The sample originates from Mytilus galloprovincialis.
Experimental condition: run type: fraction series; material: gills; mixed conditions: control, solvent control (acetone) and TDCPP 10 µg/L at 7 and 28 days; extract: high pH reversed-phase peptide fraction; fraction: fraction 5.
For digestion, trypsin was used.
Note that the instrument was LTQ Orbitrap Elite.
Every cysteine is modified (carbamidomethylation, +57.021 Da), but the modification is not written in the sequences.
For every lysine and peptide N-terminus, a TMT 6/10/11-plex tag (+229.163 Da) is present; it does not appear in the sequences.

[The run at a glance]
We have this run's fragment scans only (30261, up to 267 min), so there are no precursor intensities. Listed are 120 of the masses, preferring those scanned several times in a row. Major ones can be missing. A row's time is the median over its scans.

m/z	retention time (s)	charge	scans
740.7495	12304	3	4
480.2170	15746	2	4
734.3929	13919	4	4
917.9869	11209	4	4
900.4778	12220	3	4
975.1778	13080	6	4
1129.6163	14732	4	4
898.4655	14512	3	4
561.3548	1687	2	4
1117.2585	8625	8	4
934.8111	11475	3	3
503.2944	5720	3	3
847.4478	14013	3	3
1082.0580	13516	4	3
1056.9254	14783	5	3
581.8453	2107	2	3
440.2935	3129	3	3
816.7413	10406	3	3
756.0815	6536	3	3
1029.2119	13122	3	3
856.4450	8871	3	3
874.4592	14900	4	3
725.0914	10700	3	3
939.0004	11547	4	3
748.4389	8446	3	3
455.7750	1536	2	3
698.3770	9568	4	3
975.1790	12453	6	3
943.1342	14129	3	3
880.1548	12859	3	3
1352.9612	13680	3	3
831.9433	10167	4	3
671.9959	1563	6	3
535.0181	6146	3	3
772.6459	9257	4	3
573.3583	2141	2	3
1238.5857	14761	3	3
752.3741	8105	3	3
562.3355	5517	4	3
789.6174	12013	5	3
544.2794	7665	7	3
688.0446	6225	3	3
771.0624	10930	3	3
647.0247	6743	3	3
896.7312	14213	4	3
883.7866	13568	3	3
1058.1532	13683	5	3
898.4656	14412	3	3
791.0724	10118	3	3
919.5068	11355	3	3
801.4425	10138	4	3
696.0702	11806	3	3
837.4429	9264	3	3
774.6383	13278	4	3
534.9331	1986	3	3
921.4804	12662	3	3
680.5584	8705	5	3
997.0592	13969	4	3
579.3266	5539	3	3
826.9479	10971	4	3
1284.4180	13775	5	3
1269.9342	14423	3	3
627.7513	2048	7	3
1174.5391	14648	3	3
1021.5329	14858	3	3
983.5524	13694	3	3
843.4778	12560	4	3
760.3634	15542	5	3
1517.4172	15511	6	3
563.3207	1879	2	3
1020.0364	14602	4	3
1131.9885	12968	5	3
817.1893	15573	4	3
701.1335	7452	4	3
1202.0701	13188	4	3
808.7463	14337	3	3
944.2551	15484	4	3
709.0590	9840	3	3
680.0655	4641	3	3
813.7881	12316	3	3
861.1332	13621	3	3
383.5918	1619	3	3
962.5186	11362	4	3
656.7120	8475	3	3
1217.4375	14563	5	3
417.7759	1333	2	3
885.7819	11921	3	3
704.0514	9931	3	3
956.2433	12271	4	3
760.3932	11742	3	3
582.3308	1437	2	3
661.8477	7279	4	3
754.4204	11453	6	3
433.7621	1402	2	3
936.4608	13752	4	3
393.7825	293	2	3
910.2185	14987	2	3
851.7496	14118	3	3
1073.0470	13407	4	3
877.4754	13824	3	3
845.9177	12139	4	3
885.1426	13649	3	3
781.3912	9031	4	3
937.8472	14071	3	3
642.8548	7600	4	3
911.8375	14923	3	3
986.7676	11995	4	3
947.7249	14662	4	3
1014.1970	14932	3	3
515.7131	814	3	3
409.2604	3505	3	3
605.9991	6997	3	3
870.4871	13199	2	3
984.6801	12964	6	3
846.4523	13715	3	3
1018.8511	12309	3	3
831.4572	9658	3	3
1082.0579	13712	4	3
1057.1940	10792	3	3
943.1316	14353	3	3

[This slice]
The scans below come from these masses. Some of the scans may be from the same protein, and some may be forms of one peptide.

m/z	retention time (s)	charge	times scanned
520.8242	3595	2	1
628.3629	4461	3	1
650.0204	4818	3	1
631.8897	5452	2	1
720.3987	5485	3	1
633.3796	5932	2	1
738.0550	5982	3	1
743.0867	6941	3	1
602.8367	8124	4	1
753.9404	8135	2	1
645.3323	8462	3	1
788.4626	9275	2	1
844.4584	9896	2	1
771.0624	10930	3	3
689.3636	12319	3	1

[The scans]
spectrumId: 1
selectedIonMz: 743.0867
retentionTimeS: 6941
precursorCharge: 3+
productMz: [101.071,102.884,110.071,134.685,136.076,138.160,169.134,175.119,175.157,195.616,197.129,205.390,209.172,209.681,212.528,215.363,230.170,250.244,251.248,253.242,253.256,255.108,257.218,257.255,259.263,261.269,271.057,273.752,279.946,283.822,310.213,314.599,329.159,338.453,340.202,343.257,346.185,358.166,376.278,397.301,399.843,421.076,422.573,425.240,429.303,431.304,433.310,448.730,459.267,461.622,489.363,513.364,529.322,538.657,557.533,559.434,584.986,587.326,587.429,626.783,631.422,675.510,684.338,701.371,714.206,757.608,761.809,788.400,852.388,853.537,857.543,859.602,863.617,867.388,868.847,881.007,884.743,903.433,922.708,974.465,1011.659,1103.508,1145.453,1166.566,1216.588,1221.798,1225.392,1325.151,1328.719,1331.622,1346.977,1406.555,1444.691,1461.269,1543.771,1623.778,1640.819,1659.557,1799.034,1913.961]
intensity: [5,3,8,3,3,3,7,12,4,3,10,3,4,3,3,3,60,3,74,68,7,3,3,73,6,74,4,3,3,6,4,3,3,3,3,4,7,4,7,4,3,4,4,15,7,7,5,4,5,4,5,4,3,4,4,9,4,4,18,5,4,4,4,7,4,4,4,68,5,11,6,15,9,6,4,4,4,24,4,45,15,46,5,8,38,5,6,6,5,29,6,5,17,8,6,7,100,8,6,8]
Best candidate: KPVLDIEADSNQLGNR
Certainty: very high
Protein: Engulfment and cell motility protein 1 (MGAL_10B041568, A0A8B6HUT0)
Assignments: 1640.819 = y15; 788.400 = y7; 230.170 = tag ion; 1103.508 = y10; 974.465 = y9; 1216.588 = y11; 1331.622 = y12; 903.433 = y8; 587.429 = b1; 1444.691 = y13; 1011.659 = b5; 425.240 = internal PVLD; 175.119 = y1; 559.434 = a1; 346.185 = y3; 701.371 = y6; 1543.771 = y14; 459.267 = y4; 101.071 = Q immonium; 587.326 = y5; 684.338 = y6-NH3; 310.213 = internal PVL; 329.159 = y3-NH3

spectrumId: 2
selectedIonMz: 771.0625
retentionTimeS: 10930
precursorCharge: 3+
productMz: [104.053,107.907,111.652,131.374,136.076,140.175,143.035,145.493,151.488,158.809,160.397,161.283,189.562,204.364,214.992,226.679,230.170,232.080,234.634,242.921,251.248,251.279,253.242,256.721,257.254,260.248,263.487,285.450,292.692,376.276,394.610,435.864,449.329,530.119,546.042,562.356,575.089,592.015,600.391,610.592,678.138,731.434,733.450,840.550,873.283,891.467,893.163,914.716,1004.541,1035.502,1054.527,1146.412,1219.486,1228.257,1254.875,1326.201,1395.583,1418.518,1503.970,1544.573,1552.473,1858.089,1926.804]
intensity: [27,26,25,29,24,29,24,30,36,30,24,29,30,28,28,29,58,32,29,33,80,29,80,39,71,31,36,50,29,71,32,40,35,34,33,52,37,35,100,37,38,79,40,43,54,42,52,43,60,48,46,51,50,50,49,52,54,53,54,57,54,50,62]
Best candidate: VLGTMCLVDEGETDWK
Certainty: high
Protein: Inorganic pyrophosphatase (MGAL_10B029702, A0A8B6HD25)
Assignments: 600.391 = b4; 731.434 = b5; 376.276 = y1; 1004.541 = b7; 230.170 = tag ion; 562.356 = y2; 891.467 = b6; 104.053 = M immonium

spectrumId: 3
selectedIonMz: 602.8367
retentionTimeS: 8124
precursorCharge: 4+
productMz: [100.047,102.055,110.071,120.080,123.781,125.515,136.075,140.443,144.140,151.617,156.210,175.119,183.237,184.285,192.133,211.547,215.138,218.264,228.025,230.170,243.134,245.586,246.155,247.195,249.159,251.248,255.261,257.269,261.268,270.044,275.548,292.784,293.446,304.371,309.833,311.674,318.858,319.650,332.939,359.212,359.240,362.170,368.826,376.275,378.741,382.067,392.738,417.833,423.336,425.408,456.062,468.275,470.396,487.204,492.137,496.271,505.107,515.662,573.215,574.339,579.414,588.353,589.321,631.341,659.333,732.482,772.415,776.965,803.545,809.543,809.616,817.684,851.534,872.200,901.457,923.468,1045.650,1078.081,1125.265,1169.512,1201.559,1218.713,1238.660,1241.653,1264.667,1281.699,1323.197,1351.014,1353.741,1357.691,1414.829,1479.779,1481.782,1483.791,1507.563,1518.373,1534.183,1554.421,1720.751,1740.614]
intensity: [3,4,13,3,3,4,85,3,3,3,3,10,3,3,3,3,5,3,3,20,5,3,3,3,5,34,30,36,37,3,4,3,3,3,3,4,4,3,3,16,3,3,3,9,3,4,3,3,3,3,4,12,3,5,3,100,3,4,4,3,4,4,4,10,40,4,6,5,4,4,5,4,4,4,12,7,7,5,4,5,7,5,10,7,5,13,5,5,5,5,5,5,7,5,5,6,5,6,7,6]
Best candidate: EHYIELLGYDKTELAR
Certainty: very high
Protein: Protein transport protein Sec31A (MGAL_10B003759, A0A8B6DRZ8)
Assignments: 496.271 = b2; 136.075 = Y immonium; 659.333 = b3; 230.170 = tag ion; 359.212 = b1; 110.071 = H immonium; 1281.699 = y9; 901.457 = b5; 468.275 = a2; 631.341 = a3; 175.119 = y1; 772.415 = b4; 1264.667 = y9-NH3; 243.134 = internal IE; 215.138 = internal IE-CO; 588.353 = internal KTE; 102.055 = E immonium; 574.339 = internal DKT; 359.240 = y3; 246.155 = y2

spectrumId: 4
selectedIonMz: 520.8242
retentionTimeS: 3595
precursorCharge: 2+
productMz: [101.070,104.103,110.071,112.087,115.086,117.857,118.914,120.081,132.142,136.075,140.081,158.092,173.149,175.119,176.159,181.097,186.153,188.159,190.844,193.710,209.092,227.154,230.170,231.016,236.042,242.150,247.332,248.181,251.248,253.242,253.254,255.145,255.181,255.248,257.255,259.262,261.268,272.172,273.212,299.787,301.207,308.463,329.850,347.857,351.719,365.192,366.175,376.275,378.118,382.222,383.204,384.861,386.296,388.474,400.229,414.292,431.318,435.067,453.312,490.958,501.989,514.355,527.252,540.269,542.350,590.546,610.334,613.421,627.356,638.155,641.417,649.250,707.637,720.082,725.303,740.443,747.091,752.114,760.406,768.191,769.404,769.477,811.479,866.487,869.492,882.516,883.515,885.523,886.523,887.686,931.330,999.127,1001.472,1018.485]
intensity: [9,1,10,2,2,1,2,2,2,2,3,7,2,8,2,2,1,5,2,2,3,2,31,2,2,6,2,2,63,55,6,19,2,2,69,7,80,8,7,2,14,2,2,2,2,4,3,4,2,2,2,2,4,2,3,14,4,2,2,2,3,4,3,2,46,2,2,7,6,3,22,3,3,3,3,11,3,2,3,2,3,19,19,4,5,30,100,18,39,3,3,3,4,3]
Best candidate: ALQVQPR
Certainty: very high
Protein: Engulfment and cell motility protein 1 (MGAL_10B041568, A0A8B6HUT0)
Assignments: 542.350 = b3; 230.170 = tag ion; 641.417 = b4; 255.145 = y2-NH3; 769.477 = b5; 301.207 = b1; 414.292 = b2; 740.443 = y6; 101.070 = Q immonium; 175.119 = y1; 272.172 = y2; 158.092 = y1-NH3; 613.421 = a4; 273.212 = a1; 627.356 = y5; 514.355 = a3; 386.296 = a2; 400.229 = y3; 610.334 = y5-NH3; 112.087 = R-NH3 immonium; 383.204 = y3-NH3; 382.222 = y3-H2O

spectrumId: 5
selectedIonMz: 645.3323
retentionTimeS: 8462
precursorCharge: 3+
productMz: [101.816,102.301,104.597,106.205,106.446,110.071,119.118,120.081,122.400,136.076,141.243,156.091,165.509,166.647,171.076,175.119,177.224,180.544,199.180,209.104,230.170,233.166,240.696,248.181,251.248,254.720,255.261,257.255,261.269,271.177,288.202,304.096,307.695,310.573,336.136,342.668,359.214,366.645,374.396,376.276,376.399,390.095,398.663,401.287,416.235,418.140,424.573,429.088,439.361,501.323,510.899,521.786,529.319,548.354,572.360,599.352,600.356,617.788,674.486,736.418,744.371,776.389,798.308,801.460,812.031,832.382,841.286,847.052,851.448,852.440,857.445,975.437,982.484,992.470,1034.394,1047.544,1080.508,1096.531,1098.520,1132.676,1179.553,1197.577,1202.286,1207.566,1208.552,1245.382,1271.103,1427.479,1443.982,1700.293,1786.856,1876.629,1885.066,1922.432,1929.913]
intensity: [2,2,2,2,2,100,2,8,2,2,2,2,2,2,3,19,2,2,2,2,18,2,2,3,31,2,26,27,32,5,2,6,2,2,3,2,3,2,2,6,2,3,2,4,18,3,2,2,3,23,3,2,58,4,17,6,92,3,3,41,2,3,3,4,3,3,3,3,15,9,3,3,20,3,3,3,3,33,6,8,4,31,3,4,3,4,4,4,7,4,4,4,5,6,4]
Best candidate: EGLAHTNMDGMFLIR
Certainty: very high
Protein: Tyrosine-protein kinase shark (MGAL_10B045549, A0A8B6FTS3)
Assignments: 110.071 = H immonium; 600.356 = b4; 529.319 = b3; 736.418 = y6; 1096.531 = y9; 1197.577 = y10; 501.323 = a3; 982.484 = y8; 175.119 = y1; 416.235 = b2; 230.170 = tag ion; 572.360 = a4; 851.448 = y7; 120.081 = F immonium; 304.096 = internal MDG; 271.177 = y2-NH3; 548.354 = y4; 401.287 = y3; 359.214 = b1; 418.140 = internal NMDG; 336.136 = internal GMF; 209.104 = internal AH; 288.202 = y2

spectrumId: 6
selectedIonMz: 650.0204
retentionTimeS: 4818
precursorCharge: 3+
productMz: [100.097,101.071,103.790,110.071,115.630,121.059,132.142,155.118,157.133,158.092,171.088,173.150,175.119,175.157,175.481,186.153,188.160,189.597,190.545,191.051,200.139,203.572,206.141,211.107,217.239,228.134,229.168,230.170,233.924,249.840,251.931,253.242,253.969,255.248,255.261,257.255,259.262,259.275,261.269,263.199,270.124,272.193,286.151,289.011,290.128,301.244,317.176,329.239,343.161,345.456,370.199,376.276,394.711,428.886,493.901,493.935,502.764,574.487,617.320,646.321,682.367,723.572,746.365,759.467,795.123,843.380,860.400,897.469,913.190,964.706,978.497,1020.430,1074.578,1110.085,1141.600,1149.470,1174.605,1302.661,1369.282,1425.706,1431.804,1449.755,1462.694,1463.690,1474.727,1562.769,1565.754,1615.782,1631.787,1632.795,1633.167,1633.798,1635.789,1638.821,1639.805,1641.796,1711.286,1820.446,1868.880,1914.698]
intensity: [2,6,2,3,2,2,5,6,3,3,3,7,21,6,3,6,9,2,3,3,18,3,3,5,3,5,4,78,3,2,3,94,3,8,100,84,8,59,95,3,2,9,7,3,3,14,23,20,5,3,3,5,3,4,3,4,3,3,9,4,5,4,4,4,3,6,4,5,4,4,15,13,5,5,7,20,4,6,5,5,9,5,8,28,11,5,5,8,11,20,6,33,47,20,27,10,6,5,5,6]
Best candidate: VIKECNEQWQR
Certainty: high
Protein: Inorganic pyrophosphatase (MGAL_10B029702, A0A8B6HD25)
Assignments: 230.170 = tag ion; 175.119 = y1; 329.239 = b1; 1149.470 = y8; 301.244 = a1; 1020.430 = y7; 617.320 = y4; 286.151 = y2-NH3; 843.380 = y6-NH3; 101.071 = Q immonium; 860.400 = y6; 746.365 = y5; 158.092 = y1-NH3

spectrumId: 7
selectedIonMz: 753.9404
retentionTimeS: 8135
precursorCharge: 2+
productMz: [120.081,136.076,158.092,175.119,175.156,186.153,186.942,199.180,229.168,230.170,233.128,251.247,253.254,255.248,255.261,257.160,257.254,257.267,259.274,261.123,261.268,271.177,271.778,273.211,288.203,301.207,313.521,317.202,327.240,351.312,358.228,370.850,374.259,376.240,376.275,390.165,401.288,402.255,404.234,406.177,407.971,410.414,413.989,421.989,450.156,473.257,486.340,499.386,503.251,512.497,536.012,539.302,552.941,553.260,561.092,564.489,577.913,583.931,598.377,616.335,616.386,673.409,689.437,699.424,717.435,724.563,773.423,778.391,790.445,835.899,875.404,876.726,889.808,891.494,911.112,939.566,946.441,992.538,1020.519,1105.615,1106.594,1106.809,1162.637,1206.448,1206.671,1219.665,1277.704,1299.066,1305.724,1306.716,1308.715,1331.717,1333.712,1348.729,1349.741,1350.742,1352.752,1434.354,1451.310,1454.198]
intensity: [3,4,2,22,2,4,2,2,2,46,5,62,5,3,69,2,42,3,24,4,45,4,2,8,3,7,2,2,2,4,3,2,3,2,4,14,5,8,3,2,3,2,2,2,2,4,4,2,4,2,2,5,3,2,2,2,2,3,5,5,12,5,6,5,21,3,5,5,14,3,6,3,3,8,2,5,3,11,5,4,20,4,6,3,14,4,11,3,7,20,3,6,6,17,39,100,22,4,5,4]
Best candidate: ATLTTPYEIIR
Certainty: very high
Protein: a variant or close relative of VWFD domain-containing protein (MGAL_10B092382A, A0A8B6HNF8)
Assignments: 230.170 = tag ion; 175.119 = y1; 717.435 = b5; 1106.594 = b8; 1206.671 = y10; 390.165 = internal PYE; 790.445 = y6; 616.386 = b4; 992.538 = y8; 891.494 = y7; 402.255 = b2; 273.211 = a1; 301.207 = b1; 689.437 = a5; 699.424 = b5-H2O; 773.423 = y6-NH3; 598.377 = b4-H2O; 616.335 = internal PYEII; 401.288 = y3; 271.177 = y2-NH3; 1105.615 = y9; 136.076 = Y immonium; 503.251 = internal PYEI; 1219.665 = b9; 374.259 = a2; 288.203 = y2; 158.092 = y1-NH3
Probable co-eluting peptide: SSYPNLELVVR (2+), giving 404.234 = b2; 486.340 = y4; 778.391 = b5; 939.566 = y8; 1020.519 = b7

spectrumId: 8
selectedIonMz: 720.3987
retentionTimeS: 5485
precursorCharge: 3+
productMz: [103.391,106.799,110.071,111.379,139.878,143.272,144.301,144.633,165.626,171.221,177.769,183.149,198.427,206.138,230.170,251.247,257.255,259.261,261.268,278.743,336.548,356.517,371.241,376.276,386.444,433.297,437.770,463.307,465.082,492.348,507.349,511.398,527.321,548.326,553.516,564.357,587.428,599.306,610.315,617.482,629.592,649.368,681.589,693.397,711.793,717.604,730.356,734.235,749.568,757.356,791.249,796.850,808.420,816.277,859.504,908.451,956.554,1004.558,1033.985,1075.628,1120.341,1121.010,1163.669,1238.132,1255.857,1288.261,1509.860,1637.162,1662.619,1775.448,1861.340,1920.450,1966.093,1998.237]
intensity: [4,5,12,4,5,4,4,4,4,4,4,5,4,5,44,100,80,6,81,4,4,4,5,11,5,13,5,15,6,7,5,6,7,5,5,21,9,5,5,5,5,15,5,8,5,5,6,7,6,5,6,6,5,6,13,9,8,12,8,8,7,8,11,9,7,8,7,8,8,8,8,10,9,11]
Best candidate: KLFNSDTSDETSK
Certainty: high
Protein: Sarcolemmal membrane-associated protein (MGAL_10B075271, A0A8B6FWP6)
Assignments: 230.170 = tag ion; 564.357 = y3; 463.307 = y2; 1163.669 = b6; 376.276 = y1; 587.428 = b1; 693.397 = y4; 808.420 = y5

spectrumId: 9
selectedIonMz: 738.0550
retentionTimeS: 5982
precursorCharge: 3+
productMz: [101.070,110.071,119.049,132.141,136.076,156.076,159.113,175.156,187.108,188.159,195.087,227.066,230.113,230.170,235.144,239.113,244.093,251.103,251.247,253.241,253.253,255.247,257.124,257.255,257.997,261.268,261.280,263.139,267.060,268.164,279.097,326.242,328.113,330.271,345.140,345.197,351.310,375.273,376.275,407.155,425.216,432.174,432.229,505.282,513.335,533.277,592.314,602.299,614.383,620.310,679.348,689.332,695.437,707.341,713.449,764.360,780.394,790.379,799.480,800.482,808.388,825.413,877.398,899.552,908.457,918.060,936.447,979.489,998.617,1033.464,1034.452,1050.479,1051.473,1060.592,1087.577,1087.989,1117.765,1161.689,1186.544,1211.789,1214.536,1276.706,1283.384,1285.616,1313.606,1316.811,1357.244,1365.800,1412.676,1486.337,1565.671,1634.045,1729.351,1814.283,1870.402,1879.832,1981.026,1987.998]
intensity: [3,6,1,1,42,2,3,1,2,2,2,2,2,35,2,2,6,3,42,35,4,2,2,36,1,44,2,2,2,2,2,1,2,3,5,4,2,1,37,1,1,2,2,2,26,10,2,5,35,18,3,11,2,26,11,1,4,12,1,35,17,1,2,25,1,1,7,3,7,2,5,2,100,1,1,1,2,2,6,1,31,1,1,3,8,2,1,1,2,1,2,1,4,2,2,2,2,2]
Best candidate: DSTSSTQDYVVSVTHK
Certainty: very high
Protein: Tyrosine-protein kinase shark (MGAL_10B045549, A0A8B6FTS3)
Assignments: 1051.473 = b8; 136.076 = Y immonium; 376.275 = y1; 800.482 = y5; 230.170 = tag ion; 614.383 = y3; 1214.536 = b9; 513.335 = y2; 707.341 = b5; 899.552 = y6; 620.310 = b4; 808.388 = b6; 790.379 = b6-H2O; 689.332 = b5-H2O; 713.449 = y4; 533.277 = b3; 1313.606 = b10; 936.447 = b7; 998.617 = y7; 1186.544 = a9; 244.093 = internal QD; 110.071 = H immonium; 1034.452 = b8-NH3; 345.140 = internal TQD; 602.299 = b4-H2O; 780.394 = a6; 345.197 = b1; 159.113 = internal VS-CO; 679.348 = a5; 251.103 = internal DY-CO; 1285.616 = a10; 101.070 = Q immonium; 230.113 = internal TQ; 432.174 = internal STQD; 1033.464 = b8-H2O; 432.229 = b2; 1412.676 = b11; 592.314 = a4; 239.113 = internal TH; 279.097 = internal DY; 263.139 = internal YV; 187.108 = internal VS; 1161.689 = y8; 505.282 = a3; 695.437 = y4-H2O; 235.144 = internal YV-CO; 407.155 = internal QDY; 908.457 = a7; 425.216 = internal SVTH; 1276.706 = y9

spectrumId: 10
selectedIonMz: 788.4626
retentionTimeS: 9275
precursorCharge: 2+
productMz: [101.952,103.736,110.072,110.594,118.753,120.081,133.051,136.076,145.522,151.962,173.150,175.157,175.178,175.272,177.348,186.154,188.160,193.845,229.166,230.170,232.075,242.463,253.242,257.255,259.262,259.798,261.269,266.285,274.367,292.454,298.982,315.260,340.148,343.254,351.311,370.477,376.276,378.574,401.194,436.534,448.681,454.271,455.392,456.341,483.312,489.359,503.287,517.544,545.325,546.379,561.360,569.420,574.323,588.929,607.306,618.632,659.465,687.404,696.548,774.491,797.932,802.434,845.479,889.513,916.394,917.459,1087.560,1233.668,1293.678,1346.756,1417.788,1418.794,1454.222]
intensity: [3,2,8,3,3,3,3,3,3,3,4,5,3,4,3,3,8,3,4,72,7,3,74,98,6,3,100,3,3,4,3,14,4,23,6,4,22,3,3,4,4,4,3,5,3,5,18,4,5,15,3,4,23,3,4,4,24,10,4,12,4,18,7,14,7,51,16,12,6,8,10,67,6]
Best candidate: LCAIDDIGLK
Certainty: very high
Protein: Uncharacterized protein (MGAL_10B007411, A0A8B6CQ67)
Assignments: 230.170 = tag ion; 917.459 = b6; 659.465 = y4; 343.254 = b1; 574.323 = b3; 376.276 = y1; 503.287 = b2; 802.434 = b5; 1087.560 = b8; 546.379 = y3; 315.260 = a1; 889.513 = y6; 774.491 = y5; 1233.668 = y9; 687.404 = b4; 489.359 = y2

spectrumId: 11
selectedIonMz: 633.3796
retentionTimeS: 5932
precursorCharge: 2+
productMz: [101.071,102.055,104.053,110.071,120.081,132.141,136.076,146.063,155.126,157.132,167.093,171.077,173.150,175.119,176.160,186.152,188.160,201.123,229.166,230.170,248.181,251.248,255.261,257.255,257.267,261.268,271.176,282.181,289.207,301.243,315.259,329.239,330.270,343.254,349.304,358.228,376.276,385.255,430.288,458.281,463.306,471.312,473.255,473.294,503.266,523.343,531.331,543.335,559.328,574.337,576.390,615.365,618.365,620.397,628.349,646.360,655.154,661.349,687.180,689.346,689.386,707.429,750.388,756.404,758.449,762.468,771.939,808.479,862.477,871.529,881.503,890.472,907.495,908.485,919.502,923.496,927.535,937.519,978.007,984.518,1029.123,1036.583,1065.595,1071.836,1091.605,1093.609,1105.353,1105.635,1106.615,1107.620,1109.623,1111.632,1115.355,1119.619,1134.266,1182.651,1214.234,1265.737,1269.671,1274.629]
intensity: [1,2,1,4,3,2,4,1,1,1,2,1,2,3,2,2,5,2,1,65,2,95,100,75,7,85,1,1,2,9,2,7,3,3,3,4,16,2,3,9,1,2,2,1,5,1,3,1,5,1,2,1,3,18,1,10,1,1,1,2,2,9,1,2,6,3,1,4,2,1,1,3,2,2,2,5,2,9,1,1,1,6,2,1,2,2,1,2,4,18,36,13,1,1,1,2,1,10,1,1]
Best candidate: VETSPFK
Certainty: high
Protein: VWFD domain-containing protein (MGAL_10B092382A, A0A8B6HNF8)
Assignments: 230.170 = tag ion; 620.397 = y3; 376.276 = y1; 646.360 = b4; 301.243 = a1; 937.519 = y6; 458.281 = b2; 707.429 = y4; 329.239 = b1; 559.328 = b3; 808.479 = y5; 531.331 = a3; 430.288 = a2; 618.365 = a4; 120.081 = F immonium; 102.055 = E immonium; 919.502 = y6-H2O; 523.343 = y2; 628.349 = b4-H2O

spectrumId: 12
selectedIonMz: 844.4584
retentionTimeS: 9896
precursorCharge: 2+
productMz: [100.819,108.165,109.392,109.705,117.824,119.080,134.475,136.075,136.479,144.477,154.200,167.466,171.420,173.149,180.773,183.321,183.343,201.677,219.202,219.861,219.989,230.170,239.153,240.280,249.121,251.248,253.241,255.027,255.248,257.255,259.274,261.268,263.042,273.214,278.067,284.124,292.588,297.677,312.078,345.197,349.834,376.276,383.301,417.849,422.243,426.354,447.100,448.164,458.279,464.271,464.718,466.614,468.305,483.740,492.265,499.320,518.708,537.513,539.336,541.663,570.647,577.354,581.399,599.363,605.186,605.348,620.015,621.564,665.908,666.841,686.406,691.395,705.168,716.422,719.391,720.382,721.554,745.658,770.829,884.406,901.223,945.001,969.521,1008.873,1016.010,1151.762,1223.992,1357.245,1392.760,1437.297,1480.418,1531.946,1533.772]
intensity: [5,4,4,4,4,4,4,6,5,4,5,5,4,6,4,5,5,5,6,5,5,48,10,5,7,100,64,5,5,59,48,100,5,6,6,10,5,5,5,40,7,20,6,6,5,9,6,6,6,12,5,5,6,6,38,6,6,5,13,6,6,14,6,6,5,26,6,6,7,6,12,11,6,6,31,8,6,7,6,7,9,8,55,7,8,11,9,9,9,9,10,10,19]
Best candidate: DFLNPGEFYK
Certainty: very high
Protein: Uncharacterized protein (MGAL_10B079211, A0A8B6EH93)
Assignments: 969.521 = y6; 230.170 = tag ion; 345.197 = b1; 492.265 = b2; 719.391 = b4; 605.348 = b3; 376.276 = y1; 577.354 = a3; 539.336 = y2; 686.406 = y3; 464.271 = a2; 691.395 = a4; 284.124 = internal PGE; 136.075 = Y immonium

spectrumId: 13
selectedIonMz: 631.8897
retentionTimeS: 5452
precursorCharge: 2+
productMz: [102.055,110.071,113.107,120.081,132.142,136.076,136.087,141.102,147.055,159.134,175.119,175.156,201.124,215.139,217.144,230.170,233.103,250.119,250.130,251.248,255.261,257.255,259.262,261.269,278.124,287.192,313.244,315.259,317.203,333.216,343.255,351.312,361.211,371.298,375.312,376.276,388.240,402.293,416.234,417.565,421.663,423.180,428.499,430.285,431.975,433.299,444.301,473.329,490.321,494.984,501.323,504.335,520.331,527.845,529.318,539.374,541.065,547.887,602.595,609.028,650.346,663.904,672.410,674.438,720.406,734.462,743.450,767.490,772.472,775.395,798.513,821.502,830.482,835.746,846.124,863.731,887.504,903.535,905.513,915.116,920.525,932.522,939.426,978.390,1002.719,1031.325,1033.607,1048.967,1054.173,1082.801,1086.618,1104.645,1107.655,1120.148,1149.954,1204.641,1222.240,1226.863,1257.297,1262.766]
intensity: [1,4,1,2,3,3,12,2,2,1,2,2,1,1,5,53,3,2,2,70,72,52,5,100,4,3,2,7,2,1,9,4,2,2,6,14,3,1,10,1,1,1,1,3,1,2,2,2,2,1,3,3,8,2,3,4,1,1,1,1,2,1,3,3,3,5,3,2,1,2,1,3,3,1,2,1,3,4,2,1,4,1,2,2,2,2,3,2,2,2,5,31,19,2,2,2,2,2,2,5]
Best candidate: GEITISGK
Certainty: low
Protein: VWFD domain-containing protein (MGAL_10B092382A, A0A8B6HNF8), if the peptide is right
Assignments: 230.170 = tag ion; 376.276 = y1; 416.234 = b2; 520.331 = y3; 734.462 = y5; 1262.766 = precursor; 887.504 = b7; 388.240 = a2; 529.318 = b3; 287.192 = b1; 830.482 = b6; 743.450 = b5; 501.323 = a3; 433.299 = y2; 102.055 = E immonium

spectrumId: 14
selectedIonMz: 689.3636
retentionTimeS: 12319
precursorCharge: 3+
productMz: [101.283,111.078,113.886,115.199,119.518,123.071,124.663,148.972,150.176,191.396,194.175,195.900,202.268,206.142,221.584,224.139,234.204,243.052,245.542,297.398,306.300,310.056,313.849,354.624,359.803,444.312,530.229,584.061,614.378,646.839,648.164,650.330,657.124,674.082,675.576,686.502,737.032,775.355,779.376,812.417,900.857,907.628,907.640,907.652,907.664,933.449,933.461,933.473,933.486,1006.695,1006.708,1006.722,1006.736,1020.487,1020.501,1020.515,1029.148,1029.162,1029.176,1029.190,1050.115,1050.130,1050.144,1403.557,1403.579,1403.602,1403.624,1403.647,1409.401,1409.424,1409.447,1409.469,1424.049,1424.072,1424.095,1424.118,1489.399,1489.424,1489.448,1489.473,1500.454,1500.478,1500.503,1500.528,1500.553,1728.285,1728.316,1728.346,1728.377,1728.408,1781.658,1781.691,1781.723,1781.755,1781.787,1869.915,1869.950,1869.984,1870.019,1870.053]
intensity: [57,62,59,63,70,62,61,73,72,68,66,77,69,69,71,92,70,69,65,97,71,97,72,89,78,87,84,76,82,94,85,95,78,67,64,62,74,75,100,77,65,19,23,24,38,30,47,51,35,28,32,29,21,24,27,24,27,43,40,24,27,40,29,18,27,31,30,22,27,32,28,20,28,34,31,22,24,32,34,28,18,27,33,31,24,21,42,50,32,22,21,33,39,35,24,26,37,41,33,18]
Best candidate: GDFTEALGIFDTQIGPR
Certainty: high
Protein: Tetratricopeptide repeat protein 38 (MGAL_10B010640, A0A8B6H1I0)
Assignments: 779.376 = b5; 650.330 = b4; 933.473 = y8; 1020.515 = b8

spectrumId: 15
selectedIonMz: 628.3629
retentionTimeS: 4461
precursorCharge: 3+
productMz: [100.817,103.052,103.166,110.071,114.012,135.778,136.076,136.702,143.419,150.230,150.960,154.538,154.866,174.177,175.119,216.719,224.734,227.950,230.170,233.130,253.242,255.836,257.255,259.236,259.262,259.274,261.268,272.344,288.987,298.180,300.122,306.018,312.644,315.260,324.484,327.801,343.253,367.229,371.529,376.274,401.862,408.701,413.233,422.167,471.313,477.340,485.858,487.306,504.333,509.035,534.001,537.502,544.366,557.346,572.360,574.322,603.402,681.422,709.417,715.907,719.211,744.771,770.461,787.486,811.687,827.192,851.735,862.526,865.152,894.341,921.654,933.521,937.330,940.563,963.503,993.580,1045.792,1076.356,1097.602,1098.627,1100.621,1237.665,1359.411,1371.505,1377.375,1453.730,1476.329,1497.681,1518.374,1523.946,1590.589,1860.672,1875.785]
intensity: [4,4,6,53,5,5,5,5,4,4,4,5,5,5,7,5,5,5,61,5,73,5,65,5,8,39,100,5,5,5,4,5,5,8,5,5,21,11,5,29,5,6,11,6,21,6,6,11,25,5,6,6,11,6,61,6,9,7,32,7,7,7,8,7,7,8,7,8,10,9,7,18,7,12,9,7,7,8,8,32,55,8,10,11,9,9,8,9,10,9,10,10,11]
Best candidate: IQTHLQSNEVQK
Certainty: very high
Protein: Engulfment and cell motility protein 1 (MGAL_10B041568, A0A8B6HUT0)
Assignments: 230.170 = tag ion; 572.360 = b3; 110.071 = H immonium; 709.417 = b4; 376.274 = y1; 504.333 = y2; 343.253 = b1; 471.313 = b2; 933.521 = y6; 544.366 = a3; 487.306 = y2-NH3; 603.402 = y3; 315.260 = a1; 681.422 = a4

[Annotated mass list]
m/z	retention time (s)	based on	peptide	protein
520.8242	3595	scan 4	ALQVQPR	Engulfment and cell motility protein 1 (A0A8B6HUT0)
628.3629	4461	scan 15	IQTHLQSNEVQK	Engulfment and cell motility protein 1 (A0A8B6HUT0)
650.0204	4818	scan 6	VIKECNEQWQR	Inorganic pyrophosphatase (A0A8B6HD25)
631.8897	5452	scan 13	GEITISGK (uncertain)	VWFD domain-containing protein (A0A8B6HNF8), if the peptide is right
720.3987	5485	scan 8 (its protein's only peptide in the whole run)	KLFNSDTSDETSK	Sarcolemmal membrane-associated protein (A0A8B6FWP6) (rests on one peptide)
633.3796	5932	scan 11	VETSPFK	VWFD domain-containing protein (A0A8B6HNF8)
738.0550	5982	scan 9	DSTSSTQDYVVSVTHK	Tyrosine-protein kinase shark (A0A8B6FTS3)
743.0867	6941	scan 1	KPVLDIEADSNQLGNR	Engulfment and cell motility protein 1 (A0A8B6HUT0)
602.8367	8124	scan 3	EHYIELLGYDKTELAR	Protein transport protein Sec31A (A0A8B6DRZ8)
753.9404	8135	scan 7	ATLTTPYEIIR	a variant or close relative of VWFD domain-containing protein (A0A8B6HNF8)
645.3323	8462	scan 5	EGLAHTNMDGMFLIR	Tyrosine-protein kinase shark (A0A8B6FTS3)
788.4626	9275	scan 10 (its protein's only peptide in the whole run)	LCAIDDIGLK	Uncharacterized protein (A0A8B6CQ67) (rests on one peptide)
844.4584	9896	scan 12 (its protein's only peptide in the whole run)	DFLNPGEFYK	Uncharacterized protein (A0A8B6EH93) (rests on one peptide)
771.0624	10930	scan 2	VLGTMCLVDEGETDWK	Inorganic pyrophosphatase (A0A8B6HD25)
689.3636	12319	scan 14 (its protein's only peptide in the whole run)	GDFTEALGIFDTQIGPR	Tetratricopeptide repeat protein 38 (A0A8B6H1I0) (rests on one peptide)

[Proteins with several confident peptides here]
- Scans 1, 4 and 15: 3 peptides of Engulfment and cell motility protein 1 (MGAL_10B041568, A0A8B6HUT0). These scans cover residues 246-257, 343-358 and 499-505 of its 735 residues.
- Scans 2 and 6: 2 peptides of Inorganic pyrophosphatase (MGAL_10B029702, A0A8B6HD25). These scans cover residues 189-204 and 268-278 of its 336 residues.
- Scans 5 and 9: 2 peptides of Tyrosine-protein kinase shark (MGAL_10B045549, A0A8B6FTS3). These scans cover residues 67-97 of its 194 residues.
- Scans 7 and 11: 2 peptides of VWFD domain-containing protein (MGAL_10B092382A, A0A8B6HNF8) or of its close relatives. Scan 13 may belong here too.